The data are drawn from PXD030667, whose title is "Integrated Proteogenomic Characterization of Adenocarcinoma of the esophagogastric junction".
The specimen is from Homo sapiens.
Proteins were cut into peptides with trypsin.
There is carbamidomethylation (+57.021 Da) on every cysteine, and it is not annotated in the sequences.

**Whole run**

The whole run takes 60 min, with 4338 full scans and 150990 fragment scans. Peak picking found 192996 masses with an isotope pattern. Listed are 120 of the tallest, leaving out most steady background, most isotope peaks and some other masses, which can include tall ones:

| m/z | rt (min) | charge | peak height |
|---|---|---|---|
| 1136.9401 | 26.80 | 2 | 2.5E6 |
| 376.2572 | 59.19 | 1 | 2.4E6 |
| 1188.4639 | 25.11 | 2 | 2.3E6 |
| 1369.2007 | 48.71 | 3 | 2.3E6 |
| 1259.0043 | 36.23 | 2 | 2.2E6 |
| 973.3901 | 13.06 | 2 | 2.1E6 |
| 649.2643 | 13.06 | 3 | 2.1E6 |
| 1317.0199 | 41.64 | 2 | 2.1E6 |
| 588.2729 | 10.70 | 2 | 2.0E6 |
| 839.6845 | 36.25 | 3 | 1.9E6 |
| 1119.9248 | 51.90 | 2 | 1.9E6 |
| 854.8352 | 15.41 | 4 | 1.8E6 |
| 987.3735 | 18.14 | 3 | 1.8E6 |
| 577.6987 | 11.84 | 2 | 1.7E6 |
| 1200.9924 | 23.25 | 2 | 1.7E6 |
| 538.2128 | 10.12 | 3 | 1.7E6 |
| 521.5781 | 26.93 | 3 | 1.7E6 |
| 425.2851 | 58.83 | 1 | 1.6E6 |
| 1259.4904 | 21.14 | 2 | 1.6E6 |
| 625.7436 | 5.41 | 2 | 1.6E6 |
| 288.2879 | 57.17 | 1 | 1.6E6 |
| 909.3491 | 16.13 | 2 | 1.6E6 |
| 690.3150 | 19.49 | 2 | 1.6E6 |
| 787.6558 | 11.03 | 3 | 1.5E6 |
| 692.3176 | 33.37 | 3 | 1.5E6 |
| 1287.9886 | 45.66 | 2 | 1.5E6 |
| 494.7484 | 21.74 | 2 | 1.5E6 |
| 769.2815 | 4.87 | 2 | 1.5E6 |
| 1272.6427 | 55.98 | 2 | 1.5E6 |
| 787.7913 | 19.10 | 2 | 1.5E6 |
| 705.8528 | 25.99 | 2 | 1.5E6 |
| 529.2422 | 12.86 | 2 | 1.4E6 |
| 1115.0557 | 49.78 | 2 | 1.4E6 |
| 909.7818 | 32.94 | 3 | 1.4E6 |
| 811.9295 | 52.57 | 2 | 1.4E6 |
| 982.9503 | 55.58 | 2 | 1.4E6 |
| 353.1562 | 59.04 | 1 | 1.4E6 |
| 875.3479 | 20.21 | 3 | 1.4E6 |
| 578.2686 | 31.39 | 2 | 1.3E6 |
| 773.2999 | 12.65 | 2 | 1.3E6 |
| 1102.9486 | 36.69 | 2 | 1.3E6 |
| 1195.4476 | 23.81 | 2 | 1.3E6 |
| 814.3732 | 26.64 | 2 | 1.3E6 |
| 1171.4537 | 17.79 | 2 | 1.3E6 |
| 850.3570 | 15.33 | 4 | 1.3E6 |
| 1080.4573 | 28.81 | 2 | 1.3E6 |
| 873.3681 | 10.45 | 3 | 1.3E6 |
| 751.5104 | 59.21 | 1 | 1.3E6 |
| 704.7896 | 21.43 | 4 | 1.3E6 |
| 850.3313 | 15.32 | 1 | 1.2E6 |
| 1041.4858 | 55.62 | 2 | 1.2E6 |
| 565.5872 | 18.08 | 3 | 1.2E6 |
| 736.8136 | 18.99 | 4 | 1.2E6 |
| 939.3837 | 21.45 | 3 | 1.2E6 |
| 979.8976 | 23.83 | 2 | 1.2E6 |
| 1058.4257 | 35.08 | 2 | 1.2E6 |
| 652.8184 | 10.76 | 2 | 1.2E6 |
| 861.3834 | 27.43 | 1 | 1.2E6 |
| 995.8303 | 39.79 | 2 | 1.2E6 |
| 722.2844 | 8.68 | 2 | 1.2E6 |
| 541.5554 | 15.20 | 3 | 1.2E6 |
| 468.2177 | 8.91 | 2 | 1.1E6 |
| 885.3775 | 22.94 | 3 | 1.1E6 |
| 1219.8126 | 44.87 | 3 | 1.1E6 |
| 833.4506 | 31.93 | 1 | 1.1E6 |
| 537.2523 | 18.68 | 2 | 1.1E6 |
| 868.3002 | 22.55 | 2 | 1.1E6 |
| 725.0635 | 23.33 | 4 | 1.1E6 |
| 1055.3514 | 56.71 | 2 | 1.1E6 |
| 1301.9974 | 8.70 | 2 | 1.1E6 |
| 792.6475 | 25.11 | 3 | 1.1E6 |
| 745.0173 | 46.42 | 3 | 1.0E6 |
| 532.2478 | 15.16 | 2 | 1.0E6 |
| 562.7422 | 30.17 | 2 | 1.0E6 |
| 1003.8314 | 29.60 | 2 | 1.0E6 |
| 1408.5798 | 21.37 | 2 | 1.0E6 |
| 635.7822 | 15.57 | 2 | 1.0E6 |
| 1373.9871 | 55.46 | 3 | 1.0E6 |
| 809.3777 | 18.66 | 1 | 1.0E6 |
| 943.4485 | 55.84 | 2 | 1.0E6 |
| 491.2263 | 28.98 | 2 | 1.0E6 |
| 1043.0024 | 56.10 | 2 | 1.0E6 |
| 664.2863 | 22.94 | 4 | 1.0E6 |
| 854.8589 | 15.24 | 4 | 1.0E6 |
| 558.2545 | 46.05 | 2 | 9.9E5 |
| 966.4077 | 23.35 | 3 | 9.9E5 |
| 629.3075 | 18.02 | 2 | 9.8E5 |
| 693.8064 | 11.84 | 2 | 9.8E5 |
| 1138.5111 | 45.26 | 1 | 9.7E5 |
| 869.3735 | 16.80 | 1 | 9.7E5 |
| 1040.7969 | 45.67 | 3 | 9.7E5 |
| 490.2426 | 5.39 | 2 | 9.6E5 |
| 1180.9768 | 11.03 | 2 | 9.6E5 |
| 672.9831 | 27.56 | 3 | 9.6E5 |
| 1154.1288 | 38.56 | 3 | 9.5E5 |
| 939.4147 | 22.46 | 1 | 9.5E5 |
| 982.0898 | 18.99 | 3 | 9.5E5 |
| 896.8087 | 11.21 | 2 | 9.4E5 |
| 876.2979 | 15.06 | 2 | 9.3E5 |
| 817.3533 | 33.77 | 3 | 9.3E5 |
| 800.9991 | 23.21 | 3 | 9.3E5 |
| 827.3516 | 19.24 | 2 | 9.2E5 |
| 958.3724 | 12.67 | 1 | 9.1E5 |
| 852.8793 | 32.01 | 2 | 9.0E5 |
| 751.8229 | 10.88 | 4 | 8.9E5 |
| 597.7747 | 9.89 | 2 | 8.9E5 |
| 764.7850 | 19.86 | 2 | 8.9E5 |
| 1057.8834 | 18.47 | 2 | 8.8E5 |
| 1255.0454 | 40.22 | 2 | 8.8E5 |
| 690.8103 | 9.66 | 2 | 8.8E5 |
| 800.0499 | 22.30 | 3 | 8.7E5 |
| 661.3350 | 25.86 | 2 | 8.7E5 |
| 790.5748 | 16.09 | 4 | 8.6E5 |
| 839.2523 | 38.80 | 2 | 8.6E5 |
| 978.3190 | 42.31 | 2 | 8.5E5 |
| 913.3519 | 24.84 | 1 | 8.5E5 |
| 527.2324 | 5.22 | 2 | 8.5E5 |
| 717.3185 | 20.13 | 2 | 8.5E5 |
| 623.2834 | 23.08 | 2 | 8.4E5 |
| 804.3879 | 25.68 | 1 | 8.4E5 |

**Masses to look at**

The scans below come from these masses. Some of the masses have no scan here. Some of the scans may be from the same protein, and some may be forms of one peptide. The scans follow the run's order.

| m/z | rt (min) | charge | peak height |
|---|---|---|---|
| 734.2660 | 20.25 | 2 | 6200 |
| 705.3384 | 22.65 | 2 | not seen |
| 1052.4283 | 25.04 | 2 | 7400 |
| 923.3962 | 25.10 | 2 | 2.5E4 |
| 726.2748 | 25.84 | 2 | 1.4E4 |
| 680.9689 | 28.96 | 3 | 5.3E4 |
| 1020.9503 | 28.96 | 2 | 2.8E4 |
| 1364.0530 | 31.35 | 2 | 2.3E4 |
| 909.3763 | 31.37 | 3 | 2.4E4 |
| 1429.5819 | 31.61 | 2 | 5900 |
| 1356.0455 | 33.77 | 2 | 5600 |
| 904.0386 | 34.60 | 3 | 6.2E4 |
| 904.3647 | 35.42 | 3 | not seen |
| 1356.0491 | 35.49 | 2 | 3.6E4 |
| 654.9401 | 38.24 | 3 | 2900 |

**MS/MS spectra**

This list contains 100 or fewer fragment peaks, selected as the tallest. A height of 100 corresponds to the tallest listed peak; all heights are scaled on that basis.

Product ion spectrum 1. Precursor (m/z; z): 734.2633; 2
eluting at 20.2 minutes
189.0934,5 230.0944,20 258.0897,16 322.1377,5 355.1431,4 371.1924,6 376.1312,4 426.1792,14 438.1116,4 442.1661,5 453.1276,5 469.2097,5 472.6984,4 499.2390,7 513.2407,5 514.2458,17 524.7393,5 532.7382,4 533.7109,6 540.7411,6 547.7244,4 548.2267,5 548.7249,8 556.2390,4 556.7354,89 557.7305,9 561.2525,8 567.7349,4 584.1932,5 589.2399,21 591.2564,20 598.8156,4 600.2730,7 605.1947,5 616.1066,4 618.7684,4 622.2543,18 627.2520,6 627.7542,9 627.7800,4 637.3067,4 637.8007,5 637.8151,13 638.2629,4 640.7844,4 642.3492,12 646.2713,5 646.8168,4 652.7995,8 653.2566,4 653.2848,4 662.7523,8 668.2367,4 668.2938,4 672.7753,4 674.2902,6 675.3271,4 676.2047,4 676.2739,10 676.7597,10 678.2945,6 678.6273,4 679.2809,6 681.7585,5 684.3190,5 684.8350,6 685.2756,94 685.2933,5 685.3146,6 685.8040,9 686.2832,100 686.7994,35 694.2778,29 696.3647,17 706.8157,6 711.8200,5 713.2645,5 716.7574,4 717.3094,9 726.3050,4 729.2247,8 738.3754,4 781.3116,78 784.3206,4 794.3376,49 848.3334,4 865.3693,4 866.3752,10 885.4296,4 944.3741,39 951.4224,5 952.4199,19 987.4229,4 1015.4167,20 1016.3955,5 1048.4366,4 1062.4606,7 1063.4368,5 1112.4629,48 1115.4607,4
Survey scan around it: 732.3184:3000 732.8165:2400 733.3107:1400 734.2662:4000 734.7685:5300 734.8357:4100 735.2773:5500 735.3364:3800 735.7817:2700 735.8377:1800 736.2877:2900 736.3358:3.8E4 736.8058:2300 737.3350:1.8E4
Fragment ions: y6 (694.2778), y7 +S (781.3116), y8 +Y (944.3741), y9 +A (1015.4167), y10 +P (1112.4629), y10++ (556.7354), y11++ +M (622.2543), y7-CH4SO (717.3094), y10-CH4SO++ (524.7393), y10-H2O++ (547.7244), y10-NH3++ (548.2267), b3-H3PO4 (258.0897), b4-H3PO4 (355.1431), b5-H3PO4 (426.1792), b6-H3PO4 (589.2399), b7-H3PO4 (676.2739), p-H3PO4++ (685.2756), int(AYS) (322.1377)
What it could be:
- GS(+79.97)MPAYSGNNM(+15.99)DK - 99%

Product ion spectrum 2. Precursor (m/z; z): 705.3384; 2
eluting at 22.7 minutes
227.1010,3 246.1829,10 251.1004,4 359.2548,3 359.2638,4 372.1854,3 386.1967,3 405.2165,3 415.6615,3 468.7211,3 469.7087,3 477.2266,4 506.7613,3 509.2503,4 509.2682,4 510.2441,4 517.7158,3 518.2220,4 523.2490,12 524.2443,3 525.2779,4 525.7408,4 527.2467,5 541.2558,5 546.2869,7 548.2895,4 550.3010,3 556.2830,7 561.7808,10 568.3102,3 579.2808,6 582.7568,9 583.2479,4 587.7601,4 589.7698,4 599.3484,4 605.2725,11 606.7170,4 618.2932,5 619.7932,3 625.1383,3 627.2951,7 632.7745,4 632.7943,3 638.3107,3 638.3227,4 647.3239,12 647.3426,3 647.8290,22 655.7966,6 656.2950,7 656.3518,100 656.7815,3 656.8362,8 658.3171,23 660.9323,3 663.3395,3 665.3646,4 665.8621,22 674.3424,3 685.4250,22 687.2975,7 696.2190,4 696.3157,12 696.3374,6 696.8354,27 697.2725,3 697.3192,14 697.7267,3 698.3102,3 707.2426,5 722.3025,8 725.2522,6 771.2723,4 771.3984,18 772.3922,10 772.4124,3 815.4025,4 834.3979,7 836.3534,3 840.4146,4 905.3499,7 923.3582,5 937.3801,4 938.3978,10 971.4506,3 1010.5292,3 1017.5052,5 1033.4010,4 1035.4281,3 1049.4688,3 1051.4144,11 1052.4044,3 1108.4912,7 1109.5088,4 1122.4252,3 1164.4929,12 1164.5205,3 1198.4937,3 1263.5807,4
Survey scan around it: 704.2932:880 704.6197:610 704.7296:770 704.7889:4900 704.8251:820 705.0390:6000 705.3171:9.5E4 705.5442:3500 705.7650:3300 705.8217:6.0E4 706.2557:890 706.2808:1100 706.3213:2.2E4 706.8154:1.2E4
Fragment ions: y2 +VK (246.1829), y3 +I (359.2638), y6 +PTQ (685.4250), y9++ +NRS(+79.97) (561.7808), y11++ +AT (647.8290), b6 (725.2522), b8 +PT (923.3582), b9 +Q (1051.4144), b10 +I (1164.4929), b10++ (582.7568), b11 +V (1263.5807), y7-H2O (834.3979), b6-H3PO4 (627.2951), b6-H2O (707.2426), b8-H2O (905.3499), b9-H2O (1033.4010), b9-H3PO4++ (477.2266), p-H3PO4++ (656.3518), p-H2O++ (696.3374), p-NH3++ (696.8354)
What it could be:
- DATNRS(+79.97)PTQIVK - 90%
- DAT(+79.97)NRSPTQIVK - 5%
The site of the modification is ambiguous.

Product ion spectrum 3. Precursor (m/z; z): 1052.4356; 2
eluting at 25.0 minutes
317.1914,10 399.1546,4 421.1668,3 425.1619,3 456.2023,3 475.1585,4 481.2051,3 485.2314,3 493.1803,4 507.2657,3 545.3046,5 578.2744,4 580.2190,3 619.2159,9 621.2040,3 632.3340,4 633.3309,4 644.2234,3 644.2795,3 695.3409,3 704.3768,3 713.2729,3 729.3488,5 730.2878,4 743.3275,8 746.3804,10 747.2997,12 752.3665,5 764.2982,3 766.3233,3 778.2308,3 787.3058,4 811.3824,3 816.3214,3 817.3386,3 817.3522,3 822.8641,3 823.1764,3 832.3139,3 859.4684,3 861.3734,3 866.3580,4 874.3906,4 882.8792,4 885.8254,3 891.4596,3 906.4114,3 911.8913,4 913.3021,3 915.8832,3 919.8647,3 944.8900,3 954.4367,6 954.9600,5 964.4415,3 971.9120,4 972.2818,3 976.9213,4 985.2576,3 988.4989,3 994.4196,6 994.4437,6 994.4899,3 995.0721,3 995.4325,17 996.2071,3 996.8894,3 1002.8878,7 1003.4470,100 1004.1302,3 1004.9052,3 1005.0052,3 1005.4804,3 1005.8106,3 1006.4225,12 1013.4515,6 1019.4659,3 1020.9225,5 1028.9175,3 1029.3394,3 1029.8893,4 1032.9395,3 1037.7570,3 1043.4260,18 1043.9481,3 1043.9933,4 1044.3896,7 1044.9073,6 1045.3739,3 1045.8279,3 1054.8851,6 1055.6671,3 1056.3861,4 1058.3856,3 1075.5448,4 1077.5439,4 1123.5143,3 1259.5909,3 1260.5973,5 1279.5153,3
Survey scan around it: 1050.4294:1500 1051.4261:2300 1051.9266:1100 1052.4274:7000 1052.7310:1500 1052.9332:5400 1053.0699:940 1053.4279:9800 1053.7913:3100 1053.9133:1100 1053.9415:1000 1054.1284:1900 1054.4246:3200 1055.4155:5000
Fragment ions: y3 +AAR (317.1914), y5 +EV (545.3046), y6 +S (632.3340), y7 +N (746.3804), y8 +L (859.4684), y9 +E (988.4989), y10 +S (1075.5448), y13++ +KS(+79.97)D (743.3275), y15++ +MD (866.3580), b6 (619.2159), b7 +K (747.2997), b9 +S(+79.97)D (1029.3394), y7-NH3 (729.3488), y12-H3PO4 (1259.5909), y16-H3PO4++ (874.3906), y17-NH3++ (971.9120), b7-NH3 (730.2878), b8-H3PO4 (816.3214), b16-NH3++ (885.8254), p-H3PO4++ (1003.4470), p-H2O++ (1043.4260), int(NNMD) (475.1585)
What it could be:
- SGNNMDKS(+79.97)DSELNSEVAAR - 98%

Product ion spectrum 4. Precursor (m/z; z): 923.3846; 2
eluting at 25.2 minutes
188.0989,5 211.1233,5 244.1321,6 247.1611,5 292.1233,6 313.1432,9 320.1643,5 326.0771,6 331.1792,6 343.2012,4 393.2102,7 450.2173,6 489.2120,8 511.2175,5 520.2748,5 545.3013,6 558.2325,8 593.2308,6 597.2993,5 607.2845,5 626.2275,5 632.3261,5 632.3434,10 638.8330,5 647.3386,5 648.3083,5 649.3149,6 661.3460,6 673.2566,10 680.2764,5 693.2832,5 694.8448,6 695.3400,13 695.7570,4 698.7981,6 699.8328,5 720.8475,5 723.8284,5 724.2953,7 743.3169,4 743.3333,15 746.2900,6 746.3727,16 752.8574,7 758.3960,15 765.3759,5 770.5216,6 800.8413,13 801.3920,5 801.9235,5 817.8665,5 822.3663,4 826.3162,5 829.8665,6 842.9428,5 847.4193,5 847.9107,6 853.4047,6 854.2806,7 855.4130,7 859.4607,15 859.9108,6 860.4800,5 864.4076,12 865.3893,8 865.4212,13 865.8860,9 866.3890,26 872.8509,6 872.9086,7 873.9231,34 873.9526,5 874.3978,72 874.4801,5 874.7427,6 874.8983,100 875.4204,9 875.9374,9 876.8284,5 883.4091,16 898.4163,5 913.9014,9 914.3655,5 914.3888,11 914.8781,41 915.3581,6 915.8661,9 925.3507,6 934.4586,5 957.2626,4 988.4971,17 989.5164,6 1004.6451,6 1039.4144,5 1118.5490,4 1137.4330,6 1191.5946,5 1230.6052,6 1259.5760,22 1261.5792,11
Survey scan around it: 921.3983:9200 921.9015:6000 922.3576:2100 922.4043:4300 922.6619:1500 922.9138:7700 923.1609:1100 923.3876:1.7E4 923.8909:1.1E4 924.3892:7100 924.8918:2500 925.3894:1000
Relative to scan 3, the neutral mass is about 258.10 Da lighter. Recurring here: that scan's y5, y6, y7, y8, y9 and y13++.
Fragment ions: y5 (545.3013), y6 +S (632.3434), y7 +N (746.3727), y8 +L (859.4607), y9 +E (988.4971), y13++ (743.3333), y14++ +D (800.8413), b4 (489.2120), y12-H3PO4 (1259.5760), b5-H3PO4 (558.2325), b6-H3PO4 (673.2566), p-H3PO4++ (874.3978), p-H2O++ (914.3888), p-NH3++ (914.8781), p-H3PO4++ 13C (874.8983)
What it could be:
- NMDKS(+79.97)DSELNSEVAAR - 70%
- NMDKSDS(+79.97)ELNSEVAAR - 30%
The site of the modification is ambiguous.

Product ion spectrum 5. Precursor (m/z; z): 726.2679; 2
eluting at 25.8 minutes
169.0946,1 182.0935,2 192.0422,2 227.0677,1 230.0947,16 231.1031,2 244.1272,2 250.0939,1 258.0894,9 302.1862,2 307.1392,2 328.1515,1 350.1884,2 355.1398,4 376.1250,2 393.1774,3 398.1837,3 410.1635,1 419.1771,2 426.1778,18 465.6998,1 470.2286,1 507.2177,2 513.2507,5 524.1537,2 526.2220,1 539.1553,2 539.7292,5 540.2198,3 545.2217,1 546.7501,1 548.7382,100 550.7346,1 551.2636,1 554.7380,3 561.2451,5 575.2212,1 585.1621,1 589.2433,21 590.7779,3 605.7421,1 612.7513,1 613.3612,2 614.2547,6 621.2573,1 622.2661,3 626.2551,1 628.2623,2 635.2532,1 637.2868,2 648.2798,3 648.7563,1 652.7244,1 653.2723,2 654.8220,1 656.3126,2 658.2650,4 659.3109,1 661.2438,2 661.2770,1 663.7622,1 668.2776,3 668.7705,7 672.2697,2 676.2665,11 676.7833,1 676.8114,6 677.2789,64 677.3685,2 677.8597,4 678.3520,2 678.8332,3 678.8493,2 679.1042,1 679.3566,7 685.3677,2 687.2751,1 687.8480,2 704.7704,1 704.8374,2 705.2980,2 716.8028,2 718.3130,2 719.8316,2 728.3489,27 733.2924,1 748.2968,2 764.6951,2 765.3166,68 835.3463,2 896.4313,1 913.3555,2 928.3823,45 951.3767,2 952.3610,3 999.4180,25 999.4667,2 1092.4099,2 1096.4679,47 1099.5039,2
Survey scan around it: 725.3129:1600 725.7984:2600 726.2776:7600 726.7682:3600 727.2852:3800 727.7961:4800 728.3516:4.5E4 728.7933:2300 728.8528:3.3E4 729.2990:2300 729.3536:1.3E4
Compared with scan 1, the neutral mass is about 15.99 Da lighter. Shifted by that mass, divided by the ion's charge: scan 1's y7 to 765.3166, y8 to 928.3823, y9 to 999.4180, y10 to 1096.4679, y10++ to 548.7382.
Fragment ions: y3 +MDK (393.1774), y4 +N (507.2177), y5 +N (621.2573), y7 +SG (765.3166), y8 +Y (928.3823), y9 +A (999.4180), y10 +P (1096.4679), y10++ (548.7382), y11++ +M (614.2547), b5 (524.1537), y2-H2O (244.1272), y7-NH3 (748.2968), y10-H2O++ (539.7292), y10-NH3++ (540.2198), y11-NH3++ (605.7421), y12-H3PO4++ (648.7563), b3-H3PO4 (258.0894), b4-H3PO4 (355.1398), b5-H3PO4 (426.1778), b6-H3PO4 (589.2433), b7-H3PO4 (676.2665), b8-H3PO4 (733.2924), b11-H3PO4 (1092.4099), p-H3PO4++ (677.2789), int(PA) (169.0946)
What it could be:
- GS(+79.97)MPAYSGNNMDK - 99%

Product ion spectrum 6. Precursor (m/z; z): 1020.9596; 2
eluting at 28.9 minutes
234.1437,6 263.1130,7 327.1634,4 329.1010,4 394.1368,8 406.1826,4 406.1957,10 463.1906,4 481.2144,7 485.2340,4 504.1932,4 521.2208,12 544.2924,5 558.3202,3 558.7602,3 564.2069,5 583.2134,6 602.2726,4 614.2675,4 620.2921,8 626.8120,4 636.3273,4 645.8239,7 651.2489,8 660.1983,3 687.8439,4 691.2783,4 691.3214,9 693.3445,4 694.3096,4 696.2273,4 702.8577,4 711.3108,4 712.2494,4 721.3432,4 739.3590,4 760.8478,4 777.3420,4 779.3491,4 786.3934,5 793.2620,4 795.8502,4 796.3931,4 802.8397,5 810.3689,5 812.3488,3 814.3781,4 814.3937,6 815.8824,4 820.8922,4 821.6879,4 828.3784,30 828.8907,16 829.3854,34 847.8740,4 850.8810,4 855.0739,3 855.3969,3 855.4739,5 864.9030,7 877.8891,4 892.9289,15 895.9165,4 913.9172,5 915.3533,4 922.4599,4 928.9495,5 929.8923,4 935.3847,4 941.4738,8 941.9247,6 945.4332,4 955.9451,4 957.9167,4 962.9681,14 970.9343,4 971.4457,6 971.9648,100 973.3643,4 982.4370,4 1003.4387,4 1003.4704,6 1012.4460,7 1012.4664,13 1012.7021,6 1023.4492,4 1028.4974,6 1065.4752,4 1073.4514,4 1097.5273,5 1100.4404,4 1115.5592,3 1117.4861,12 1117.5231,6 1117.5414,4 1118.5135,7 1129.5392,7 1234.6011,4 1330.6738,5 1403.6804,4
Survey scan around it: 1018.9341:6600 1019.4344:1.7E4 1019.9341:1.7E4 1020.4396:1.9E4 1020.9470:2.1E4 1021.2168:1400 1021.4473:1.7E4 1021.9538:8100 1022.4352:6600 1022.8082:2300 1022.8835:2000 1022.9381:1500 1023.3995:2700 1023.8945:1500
Fragment ions: y2 +SK (234.1437), y4 +GD (406.1957), y5 +D (521.2208), y6 +V (620.2921), y7 +A (691.3214), y8 +H (828.3784), y9 +L (941.4738), y10 +S (1028.4974), y11 +T (1129.5392), y16++ (877.8891), y17++ +K (941.9247), b5 (583.2134), b6 +E (712.2494), b10 (1100.4404), b13++ +LHA (711.3108), b14++ +V (760.8478), y5-NH3 (504.1932), y6-H2O (602.2726), y8-H2O (810.3689), y14-NH3++ (721.3432), y16-H3PO4++ (828.8907), y17-H3PO4++ (892.9289), b5-H3PO4 (485.2340), b6-H3PO4 (614.2675), b8-H3PO4 (814.3937), b11-H3PO4 (1115.5592), b12-H3PO4++ (626.8120), b17-H3PO4++ (855.3969), p-H3PO4++ (971.9648), p-NH3++ (1012.4460)
What it could be:
- SAKS(+79.97)EESLTSLHAVDGDSK - 95%

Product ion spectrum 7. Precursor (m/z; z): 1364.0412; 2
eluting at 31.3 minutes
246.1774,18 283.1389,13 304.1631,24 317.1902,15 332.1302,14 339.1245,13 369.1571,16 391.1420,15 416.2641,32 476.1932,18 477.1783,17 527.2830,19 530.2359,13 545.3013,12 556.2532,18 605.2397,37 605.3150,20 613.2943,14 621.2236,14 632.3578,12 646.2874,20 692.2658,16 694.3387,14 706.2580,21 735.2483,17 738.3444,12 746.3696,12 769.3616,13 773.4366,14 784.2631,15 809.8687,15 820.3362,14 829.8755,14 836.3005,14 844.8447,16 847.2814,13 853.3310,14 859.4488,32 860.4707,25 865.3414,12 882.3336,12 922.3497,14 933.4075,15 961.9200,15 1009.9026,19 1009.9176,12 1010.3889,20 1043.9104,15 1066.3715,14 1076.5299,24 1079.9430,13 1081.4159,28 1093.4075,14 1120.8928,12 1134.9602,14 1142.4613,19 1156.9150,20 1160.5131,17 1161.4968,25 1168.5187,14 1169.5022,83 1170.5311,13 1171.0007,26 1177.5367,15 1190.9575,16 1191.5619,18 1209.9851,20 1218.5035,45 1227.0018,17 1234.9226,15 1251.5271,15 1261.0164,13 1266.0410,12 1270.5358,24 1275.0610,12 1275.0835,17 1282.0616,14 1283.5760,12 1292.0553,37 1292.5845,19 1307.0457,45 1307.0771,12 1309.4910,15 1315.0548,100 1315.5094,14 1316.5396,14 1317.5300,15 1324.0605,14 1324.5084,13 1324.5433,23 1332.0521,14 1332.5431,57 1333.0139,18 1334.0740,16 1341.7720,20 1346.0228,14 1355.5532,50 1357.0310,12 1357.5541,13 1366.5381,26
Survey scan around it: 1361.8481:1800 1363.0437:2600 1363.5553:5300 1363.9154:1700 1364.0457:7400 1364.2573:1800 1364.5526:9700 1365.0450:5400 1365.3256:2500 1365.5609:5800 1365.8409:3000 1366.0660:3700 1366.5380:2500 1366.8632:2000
Fragment ions: y3 +AAR (317.1902), y4 +V (416.2641), y5 +E (545.3013), y7 +NS (746.3696), y8 +L (859.4488), y11 +DS(+79.97)E (1270.5358), y12 +S (1357.5541), b9 (865.3414), y5-H2O (527.2830), y13-H3PO4++ (694.3387)
What it could be:
- GSMPAYSGNNM(+15.99)DKSDS(+79.97)ELNSEVAAR at M+1 - 30%
- GSMPAYSGNNM(+15.99)DKS(+79.97)DSELNSEVAAR at M+1 - 20%
- GSMPAYSGNN(+0.98)M(+15.99)DKSDS(+79.97)ELNSEVAAR - 15%
- GSM(+15.99)PAYSGNNMDKSDS(+79.97)ELNSEVAAR at M+1 - 5%

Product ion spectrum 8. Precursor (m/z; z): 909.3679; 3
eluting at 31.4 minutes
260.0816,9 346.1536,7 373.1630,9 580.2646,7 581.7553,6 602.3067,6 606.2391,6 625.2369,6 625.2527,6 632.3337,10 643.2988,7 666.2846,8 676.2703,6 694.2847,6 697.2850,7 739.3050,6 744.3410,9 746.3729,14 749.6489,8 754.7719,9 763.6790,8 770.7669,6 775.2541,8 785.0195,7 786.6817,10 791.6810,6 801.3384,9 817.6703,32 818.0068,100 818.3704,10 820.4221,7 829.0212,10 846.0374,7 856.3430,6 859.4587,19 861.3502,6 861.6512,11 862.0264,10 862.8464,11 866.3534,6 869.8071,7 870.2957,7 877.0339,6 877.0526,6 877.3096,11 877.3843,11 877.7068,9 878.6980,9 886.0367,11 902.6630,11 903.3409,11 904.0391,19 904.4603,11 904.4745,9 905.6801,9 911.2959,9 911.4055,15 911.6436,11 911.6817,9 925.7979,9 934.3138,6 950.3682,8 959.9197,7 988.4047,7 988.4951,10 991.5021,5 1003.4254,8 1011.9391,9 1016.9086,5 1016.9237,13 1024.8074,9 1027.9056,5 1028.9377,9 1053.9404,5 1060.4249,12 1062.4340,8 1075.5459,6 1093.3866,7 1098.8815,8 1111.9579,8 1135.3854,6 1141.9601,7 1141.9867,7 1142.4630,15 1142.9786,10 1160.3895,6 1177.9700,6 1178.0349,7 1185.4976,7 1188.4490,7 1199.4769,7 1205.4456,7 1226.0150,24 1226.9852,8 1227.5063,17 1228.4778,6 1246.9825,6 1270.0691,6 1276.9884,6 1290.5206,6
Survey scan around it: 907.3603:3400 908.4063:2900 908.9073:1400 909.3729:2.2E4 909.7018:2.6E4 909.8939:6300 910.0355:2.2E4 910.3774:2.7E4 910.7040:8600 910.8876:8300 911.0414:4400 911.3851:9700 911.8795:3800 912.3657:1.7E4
Relative to scan 3, this peptide measures about 622.23 Da heavier. The peaks in common include scan 3's y6, y7, y8, y9 and y10.
Fragment ions: y6 (632.3337), y7 +N (746.3729), y8 +L (859.4587), y9 +E (988.4951), y10 +S (1075.5459), y17++ (988.4047), y18++ +G (1016.9237), y19++ +S (1060.4249), y20++ +Y (1141.9601), y22++ +PA (1226.0150), y22+++ (817.6703), y23+++ +M (861.3502), b7 (694.2847), b16++ (869.8071), b17++ +E (934.3138), b22++ (1205.4456), b7-H2O (676.2703), b17-NH3++ (925.7979), b24-H3PO4++ (1227.5063), a7 (666.2846), y20++ 13C (1142.4630)
What it could be:
- GSMPAYSGNNM(+15.99)DKS(+79.97)DSELNSEVAAR - 80%
- GSMPAYSGNNM(+15.99)DKSDS(+79.97)ELNSEVAAR - 15%
The site of the modification is ambiguous.

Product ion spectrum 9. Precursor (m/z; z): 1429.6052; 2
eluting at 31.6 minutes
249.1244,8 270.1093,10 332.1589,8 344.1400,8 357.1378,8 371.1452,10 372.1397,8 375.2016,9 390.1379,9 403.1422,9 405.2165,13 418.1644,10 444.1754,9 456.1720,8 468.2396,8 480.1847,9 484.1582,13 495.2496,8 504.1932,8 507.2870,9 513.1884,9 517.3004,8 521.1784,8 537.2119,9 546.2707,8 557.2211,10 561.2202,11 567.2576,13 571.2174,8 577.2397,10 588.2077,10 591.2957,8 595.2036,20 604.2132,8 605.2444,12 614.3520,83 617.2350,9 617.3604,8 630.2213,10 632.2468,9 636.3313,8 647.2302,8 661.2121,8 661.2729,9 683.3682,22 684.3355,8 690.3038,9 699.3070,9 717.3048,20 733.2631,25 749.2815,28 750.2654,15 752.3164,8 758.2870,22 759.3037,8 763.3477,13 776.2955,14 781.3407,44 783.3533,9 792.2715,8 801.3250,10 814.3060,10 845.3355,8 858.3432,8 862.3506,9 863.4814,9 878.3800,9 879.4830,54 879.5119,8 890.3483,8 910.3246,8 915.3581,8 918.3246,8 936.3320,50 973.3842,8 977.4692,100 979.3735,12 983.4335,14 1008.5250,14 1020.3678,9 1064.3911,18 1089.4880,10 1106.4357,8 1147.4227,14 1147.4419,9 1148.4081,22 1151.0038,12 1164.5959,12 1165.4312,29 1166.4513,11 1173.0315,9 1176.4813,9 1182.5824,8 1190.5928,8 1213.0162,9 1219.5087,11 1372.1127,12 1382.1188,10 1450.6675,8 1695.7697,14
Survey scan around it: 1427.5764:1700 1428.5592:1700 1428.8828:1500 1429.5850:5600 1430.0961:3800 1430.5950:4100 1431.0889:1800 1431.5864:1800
Fragment ions: y4 (517.3004), y5 +P (614.3520), y6 +S(+79.97) (781.3407), y8 +PV (977.4692), y26++ (1372.1127), b6 (561.2202), b8 +SQ (776.2955), b9 +C (936.3320), b10 +Q (1064.3911), b11 +T (1165.4312), y6-H3PO4 (683.3682), y6-H2O (763.3477), y8-H3PO4 (879.4830), y9-H3PO4 (1008.5250), y9-NH3 (1089.4880), y11-H3PO4 (1182.5824), y23-NH3++ (1213.0162), b5-H2O (456.1720), b8-H2O (758.2870), b9-H2O (918.3246), b11-H2O (1147.4227), b11-NH3 (1148.4081)
What it could be:
- DAETGSSQCQTPGSTASSEPVS(+79.97)PLQEK - 90%

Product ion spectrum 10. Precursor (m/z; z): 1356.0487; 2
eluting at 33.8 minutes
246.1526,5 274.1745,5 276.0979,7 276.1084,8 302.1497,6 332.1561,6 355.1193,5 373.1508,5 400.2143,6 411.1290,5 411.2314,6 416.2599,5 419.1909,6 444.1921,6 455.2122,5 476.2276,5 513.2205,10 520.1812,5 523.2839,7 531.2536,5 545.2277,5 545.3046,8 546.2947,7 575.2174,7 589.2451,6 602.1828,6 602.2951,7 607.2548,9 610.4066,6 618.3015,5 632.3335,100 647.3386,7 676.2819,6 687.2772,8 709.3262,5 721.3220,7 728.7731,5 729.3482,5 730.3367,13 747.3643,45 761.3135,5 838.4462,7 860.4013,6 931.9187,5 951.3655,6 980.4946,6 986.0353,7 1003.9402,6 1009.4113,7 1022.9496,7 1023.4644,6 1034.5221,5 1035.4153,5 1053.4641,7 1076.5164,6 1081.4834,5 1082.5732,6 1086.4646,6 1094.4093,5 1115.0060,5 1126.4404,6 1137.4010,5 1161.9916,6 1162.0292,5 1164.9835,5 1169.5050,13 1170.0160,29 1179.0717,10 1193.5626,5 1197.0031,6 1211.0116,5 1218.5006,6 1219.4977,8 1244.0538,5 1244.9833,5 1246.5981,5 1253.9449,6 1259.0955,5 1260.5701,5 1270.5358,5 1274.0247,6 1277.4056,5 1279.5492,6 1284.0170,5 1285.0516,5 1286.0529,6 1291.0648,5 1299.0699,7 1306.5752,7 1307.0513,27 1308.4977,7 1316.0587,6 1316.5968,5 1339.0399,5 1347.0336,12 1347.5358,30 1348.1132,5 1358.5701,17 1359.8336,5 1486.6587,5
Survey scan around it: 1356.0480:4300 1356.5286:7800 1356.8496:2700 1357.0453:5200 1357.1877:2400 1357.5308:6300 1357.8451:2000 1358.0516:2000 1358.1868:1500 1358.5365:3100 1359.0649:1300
Fragment ions: y2 +AR (246.1526), y4 +VA (416.2599), y5 +E (545.3046), y6 +S (632.3335), y7 +N(+0.98) (747.3643), y12 (1358.5701), y13 +K (1486.6587), y18++ (1009.4113), y22++ (1218.5006), y23++ +M (1284.0170), b3 +GSM (276.0979), b4 +P (373.1508), b5 +A (444.1921), b6 +Y (607.2548), y7-H2O (729.3482), y7-NH3 (730.3367), y12-H3PO4 (1260.5701), y17-H3PO4++ (931.9187), y19-H3PO4++ (1003.9402), y22-H3PO4++ (1169.5050), b6-H2O (589.2451), b7-H2O (676.2819), p-H3PO4++ (1307.0513), p-H2O++ (1347.0336), p-NH3++ (1347.5358), int(PAYS) (419.1909), y22-H3PO4++ 13C (1170.0160)
What it could be:
- GSMPAYSGNNMDKSDS(+79.97)ELN(+0.98)SEVAAR - 80%

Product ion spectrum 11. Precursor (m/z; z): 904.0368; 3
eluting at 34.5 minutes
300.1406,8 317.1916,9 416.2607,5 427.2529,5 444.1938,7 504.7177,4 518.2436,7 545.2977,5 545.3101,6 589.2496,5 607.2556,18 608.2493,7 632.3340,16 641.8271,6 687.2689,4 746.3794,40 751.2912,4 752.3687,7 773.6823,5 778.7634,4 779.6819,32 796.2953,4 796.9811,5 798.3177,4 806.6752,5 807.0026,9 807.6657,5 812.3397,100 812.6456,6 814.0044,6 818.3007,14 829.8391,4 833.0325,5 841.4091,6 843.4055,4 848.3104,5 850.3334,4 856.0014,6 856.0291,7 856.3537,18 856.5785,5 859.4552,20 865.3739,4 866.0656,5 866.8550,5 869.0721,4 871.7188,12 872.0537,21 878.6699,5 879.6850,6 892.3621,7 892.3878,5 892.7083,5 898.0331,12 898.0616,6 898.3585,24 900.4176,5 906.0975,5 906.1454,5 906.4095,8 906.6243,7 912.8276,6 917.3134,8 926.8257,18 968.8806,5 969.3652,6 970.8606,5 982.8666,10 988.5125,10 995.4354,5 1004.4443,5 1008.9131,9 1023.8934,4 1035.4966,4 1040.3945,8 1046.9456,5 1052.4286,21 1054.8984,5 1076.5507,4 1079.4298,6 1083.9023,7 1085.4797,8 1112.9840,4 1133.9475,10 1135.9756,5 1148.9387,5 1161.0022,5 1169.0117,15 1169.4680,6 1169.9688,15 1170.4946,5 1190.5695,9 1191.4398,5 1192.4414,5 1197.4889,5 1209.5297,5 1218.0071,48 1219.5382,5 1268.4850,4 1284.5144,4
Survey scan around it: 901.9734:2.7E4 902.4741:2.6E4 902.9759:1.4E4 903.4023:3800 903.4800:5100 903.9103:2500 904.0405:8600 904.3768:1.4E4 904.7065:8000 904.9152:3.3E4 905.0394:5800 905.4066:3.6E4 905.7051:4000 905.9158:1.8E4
Compared with scan 3, the neutral mass is about 606.23 Da heavier. Recurring here: that scan's y3, y5, y6, y7, y8 and y9. Shifted by that mass, divided by the ion's charge: scan 3's y15++ to 1169.4680 (y21++ here).
Fragment ions: y3 +AAR (317.1916), y4 +V (416.2607), y5 +E (545.3101), y6 +S (632.3340), y7 +N (746.3794), y8 +L (859.4552), y9 +E (988.5125), y11 +DS (1190.5695), y18++ (1008.9131), y19++ +S (1052.4286), y20++ +Y (1133.9475), y21++ +A (1169.4680), y22++ +P (1218.0071), y22+++ (812.3397), b5 (444.1938), b6 +Y (607.2556), b15++ (818.3007), b18++ +SEL (982.8666), b22++ (1197.4889), b24++ +AA (1268.4850), y22-H3PO4++ (1169.0117), b6-H2O (589.2496), b9-NH3 (848.3104), b17-H2O++ (917.3134), b24-H3PO4++ (1219.5382), p-H2O+++ (898.0331), p-NH3+++ (898.3585), y21++ 13C (1169.9688)
What it could be:
- GSMPAYSGNNMDKS(+79.97)DSELNSEVAAR - 80%
- GSMPAYSGNNMDKSDS(+79.97)ELNSEVAAR - 15%
The site of the modification is ambiguous.

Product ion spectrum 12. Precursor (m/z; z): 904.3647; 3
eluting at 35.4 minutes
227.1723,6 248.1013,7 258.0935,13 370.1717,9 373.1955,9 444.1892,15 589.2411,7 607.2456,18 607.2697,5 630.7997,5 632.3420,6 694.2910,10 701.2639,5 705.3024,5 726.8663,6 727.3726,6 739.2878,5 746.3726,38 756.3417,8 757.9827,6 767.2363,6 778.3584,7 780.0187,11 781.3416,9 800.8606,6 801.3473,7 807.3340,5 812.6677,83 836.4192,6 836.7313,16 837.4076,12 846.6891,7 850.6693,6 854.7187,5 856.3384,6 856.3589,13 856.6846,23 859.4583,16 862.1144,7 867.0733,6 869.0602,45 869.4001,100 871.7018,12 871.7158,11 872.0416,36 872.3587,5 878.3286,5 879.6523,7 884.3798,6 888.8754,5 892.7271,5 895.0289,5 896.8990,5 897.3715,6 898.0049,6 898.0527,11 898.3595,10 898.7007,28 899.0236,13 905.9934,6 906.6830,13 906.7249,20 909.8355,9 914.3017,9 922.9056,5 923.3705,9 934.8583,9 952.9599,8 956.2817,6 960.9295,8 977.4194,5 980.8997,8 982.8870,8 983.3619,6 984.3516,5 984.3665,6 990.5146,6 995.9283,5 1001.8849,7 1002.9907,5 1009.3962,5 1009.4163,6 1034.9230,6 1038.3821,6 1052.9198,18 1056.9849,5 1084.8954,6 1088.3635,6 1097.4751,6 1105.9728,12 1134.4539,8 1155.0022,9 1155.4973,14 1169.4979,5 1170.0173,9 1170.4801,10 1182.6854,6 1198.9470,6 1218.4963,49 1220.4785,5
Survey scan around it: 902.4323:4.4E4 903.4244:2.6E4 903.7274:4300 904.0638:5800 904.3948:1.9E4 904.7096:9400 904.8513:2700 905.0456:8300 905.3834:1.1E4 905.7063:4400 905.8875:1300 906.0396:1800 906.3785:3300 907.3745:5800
Relative to scan 3, the neutral mass is about 607.22 Da heavier. Shared peaks include scan 3's y6, y7 and y8.
Fragment ions: y6 (632.3420), y7 +N (746.3726), y8 +L (859.4583), y10 +S(+79.97)E (1155.4973), y16++ (923.3705), y17++ +N(+0.98) (980.8997), y18++ +G (1009.4163), y19++ +S (1052.9198), y20++ +Y (1134.4539), y22++ +PA (1218.4963), y22+++ (812.6677), b5 (444.1892), b6 +Y (607.2456), b7 +S (694.2910), b18++ (983.3619), y22-H3PO4++ (1169.4979), b3-H2O (258.0935), b6-H2O (589.2411), b20-H3PO4++ (1034.9230), a3 (248.1013), p-H3PO4+++ (871.7158), p-H2O+++ (898.3595), p-NH3+++ (898.7007)
What it could be:
- GSMPAYSGN(+0.98)NMDKSDS(+79.97)ELNSEVAAR - 55%
- GSMPAYSGNN(+0.98)MDKSDS(+79.97)ELNSEVAAR - 35%

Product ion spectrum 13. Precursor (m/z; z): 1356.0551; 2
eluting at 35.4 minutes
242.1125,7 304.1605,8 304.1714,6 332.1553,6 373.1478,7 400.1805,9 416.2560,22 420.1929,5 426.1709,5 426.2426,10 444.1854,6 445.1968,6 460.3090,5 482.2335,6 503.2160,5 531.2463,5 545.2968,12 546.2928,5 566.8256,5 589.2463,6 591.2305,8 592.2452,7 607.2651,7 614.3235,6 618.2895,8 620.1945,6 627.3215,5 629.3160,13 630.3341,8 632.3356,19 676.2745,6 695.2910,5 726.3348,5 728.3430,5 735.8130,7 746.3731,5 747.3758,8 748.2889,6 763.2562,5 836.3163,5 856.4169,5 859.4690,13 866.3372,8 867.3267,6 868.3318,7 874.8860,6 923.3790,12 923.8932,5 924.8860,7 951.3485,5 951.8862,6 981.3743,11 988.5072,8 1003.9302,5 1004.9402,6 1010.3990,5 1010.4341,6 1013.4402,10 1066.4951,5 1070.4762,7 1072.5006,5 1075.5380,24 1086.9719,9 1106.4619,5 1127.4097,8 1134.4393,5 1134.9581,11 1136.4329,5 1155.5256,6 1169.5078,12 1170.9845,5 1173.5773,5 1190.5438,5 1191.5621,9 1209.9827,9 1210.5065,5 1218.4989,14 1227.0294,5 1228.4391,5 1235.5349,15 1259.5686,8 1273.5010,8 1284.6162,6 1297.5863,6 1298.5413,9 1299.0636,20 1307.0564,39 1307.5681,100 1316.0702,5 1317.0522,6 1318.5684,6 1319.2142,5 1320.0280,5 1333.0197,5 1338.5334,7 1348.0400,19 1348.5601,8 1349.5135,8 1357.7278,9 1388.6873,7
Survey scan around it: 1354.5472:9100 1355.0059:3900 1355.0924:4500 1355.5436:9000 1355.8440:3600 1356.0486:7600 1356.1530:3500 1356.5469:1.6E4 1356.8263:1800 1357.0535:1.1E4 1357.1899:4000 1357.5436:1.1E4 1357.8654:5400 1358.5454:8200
Fragment ions: y4 (416.2560), y5 +E (545.2968), y6 +S (632.3356), y7 +N (746.3731), y8 +L (859.4690), y9 +E (988.5072), y10 +S (1075.5380), y11 +D (1190.5438), y20++ (1134.4393), y22++ +PA (1218.4989), b4 (373.1478), b5 +A (444.1854), b6 +Y (607.2651), y6-H2O (614.3235), y12-H2O (1259.5686), y13-NH3 (1388.6873), y16-NH3++ (874.8860), y19-H3PO4++ (1003.9302), y22-H3PO4++ (1169.5078), y22-NH3++ (1209.9827), b5-H2O (426.1709), b6-H2O (589.2463), b7-H3PO4 (676.2745), p-H3PO4++ (1307.0564), int(PAY) (332.1553), p-H3PO4++ 13C (1307.5681)
What it could be:
- GSMPAYS(+79.97)GN(+0.98)NMDKSDSELNSEVAAR - 45%
- GSMPAYS(+79.97)GNN(+0.98)MDKSDSELNSEVAAR - 35%

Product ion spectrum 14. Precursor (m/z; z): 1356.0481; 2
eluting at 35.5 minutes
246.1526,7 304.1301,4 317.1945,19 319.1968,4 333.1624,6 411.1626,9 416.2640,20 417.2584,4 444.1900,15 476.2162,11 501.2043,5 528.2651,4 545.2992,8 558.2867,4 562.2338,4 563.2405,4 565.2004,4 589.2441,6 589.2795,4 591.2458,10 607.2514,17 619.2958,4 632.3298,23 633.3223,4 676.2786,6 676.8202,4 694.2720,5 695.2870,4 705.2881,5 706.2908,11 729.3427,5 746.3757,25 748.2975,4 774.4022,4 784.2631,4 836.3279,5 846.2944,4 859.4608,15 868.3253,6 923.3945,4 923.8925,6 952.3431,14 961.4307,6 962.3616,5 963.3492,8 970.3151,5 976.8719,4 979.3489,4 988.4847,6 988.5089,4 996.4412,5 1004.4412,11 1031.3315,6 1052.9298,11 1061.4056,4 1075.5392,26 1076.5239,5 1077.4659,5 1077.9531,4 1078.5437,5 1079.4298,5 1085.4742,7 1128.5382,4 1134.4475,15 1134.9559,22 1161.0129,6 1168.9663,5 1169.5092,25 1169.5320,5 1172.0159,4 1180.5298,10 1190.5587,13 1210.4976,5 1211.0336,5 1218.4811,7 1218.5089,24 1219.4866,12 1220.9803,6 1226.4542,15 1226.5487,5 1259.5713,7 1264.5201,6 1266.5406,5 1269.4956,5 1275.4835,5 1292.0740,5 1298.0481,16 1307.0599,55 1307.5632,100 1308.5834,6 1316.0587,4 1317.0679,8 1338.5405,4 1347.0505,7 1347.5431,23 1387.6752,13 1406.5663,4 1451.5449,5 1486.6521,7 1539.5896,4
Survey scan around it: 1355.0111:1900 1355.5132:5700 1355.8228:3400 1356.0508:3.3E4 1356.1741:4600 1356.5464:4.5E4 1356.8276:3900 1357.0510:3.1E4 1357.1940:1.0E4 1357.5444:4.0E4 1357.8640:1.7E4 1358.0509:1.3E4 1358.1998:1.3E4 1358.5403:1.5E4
Fragment ions: y2 +AR (246.1526), y3 +A (317.1945), y4 +V (416.2640), y5 +E (545.2992), y6 +S (632.3298), y7 +N (746.3757), y8 +L (859.4608), y9 +E (988.5089), y10 +S (1075.5392), y11 +D (1190.5587), y19++ (1052.9298), y20++ +Y (1134.4475), y22++ +PA (1218.5089), b5 (444.1900), b6 +Y (607.2514), y7-NH3 (729.3427), y12-H2O (1259.5713), y13-H2O (1387.6752), y20-H3PO4++ (1085.4742), y22-H3PO4++ (1169.5092), b6-H2O (589.2441), b7-H3PO4 (676.2786), b10-H3PO4 (962.3616), p-H3PO4++ (1307.0599), p-H2O++ (1347.0505), p-NH3++ (1347.5431), y20++ 13C (1134.9559), p-H3PO4++ 13C (1307.5632)
What it could be:
- GSMPAYS(+79.97)GNN(+0.98)MDKSDSELNSEVAAR - 50%
- GSMPAYS(+79.97)GN(+0.98)NMDKSDSELNSEVAAR - 25%
- GSMPAYSGNNMDKS(+79.97)DSELNSEVAAR at M+1 - 15%

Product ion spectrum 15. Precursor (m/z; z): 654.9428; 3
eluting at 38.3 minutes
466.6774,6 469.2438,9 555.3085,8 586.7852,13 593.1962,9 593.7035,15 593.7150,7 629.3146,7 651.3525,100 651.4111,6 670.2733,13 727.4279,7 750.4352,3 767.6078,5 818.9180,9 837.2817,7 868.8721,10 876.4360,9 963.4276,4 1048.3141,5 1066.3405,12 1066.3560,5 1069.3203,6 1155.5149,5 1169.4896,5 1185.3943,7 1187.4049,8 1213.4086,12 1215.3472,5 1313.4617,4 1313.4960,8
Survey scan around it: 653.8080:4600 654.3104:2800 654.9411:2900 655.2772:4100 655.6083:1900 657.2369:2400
Fragment ions: y5 (651.3525), y6 +V (750.4352), b9 (1066.3405), b10 +F (1213.4086), b9-H2O (1048.3141)
What it could be:
- SSVHS(+79.97)EEDDFVPELHR - 20%
- SS(+79.97)VHSEEDDFVPELHR - 20%
- S(+79.97)SVHSEEDDFVPELHR - 20%
The site of the modification is ambiguous.

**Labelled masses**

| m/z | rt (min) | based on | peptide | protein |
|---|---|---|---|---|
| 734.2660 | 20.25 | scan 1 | GS(+79.97)MPAYSGNNM(+15.99)DK | CYBRD1 |
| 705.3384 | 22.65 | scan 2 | DATNRS(+79.97)PTQIVK (site uncertain) | ARHGAP32 |
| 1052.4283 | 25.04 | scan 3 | SGNNMDKS(+79.97)DSELNSEVAAR | CYBRD1 |
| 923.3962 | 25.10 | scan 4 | NMDKS(+79.97)DSELNSEVAAR (site uncertain) | CYBRD1 |
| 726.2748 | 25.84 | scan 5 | GS(+79.97)MPAYSGNNMDK | CYBRD1 |
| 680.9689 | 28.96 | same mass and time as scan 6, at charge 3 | SAKS(+79.97)EESLTSLHAVDGDSK | ARHGAP32 |
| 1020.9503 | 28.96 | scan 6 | SAKS(+79.97)EESLTSLHAVDGDSK | ARHGAP32 |
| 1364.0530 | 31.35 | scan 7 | GSMPAYSGNNM(+15.99)DKSDS(+79.97)ELNSEVAAR at M+1 (only a guess) | CYBRD1, if the peptide is right |
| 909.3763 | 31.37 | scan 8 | GSMPAYSGNNM(+15.99)DKS(+79.97)DSELNSEVAAR (site uncertain) | CYBRD1 |
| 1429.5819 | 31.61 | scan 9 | DAETGSSQCQTPGSTASSEPVS(+79.97)PLQEK | ARHGAP32 |
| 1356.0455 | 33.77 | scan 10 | GSMPAYSGNNMDKSDS(+79.97)ELN(+0.98)SEVAAR (uncertain) | CYBRD1, if the peptide is right |
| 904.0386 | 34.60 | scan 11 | GSMPAYSGNNMDKS(+79.97)DSELNSEVAAR (site uncertain) | CYBRD1 |
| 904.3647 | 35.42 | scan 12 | GSMPAYSGN(+0.98)NMDKSDS(+79.97)ELNSEVAAR (uncertain) | CYBRD1 |
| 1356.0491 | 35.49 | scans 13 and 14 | GSMPAYS(+79.97)GNN(+0.98)MDKSDSELNSEVAAR (modification uncertain) | CYBRD1 |
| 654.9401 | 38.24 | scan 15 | SSVHS(+79.97)EEDDFVPELHR (only a guess) | ARHGAP32, if the peptide is right |

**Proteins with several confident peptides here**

- Scans 1, 3, 4, 5, 8, 11, 12, 13 and 14: 4 peptides of Plasma membrane ascorbate-dependent reductase CYBRD1 (CYBRD1, Q53TN4). These scans cover residues 247-271 of its 286 residues. Scans 7 and 10 may belong here too.
- Scans 2, 6 and 9: 3 peptides of Rho GTPase-activating protein 32 (ARHGAP32, A7KAX9). These scans cover residues 703-721, 835-861 and 947-958 of its 2087 residues. Scan 15 may belong here too.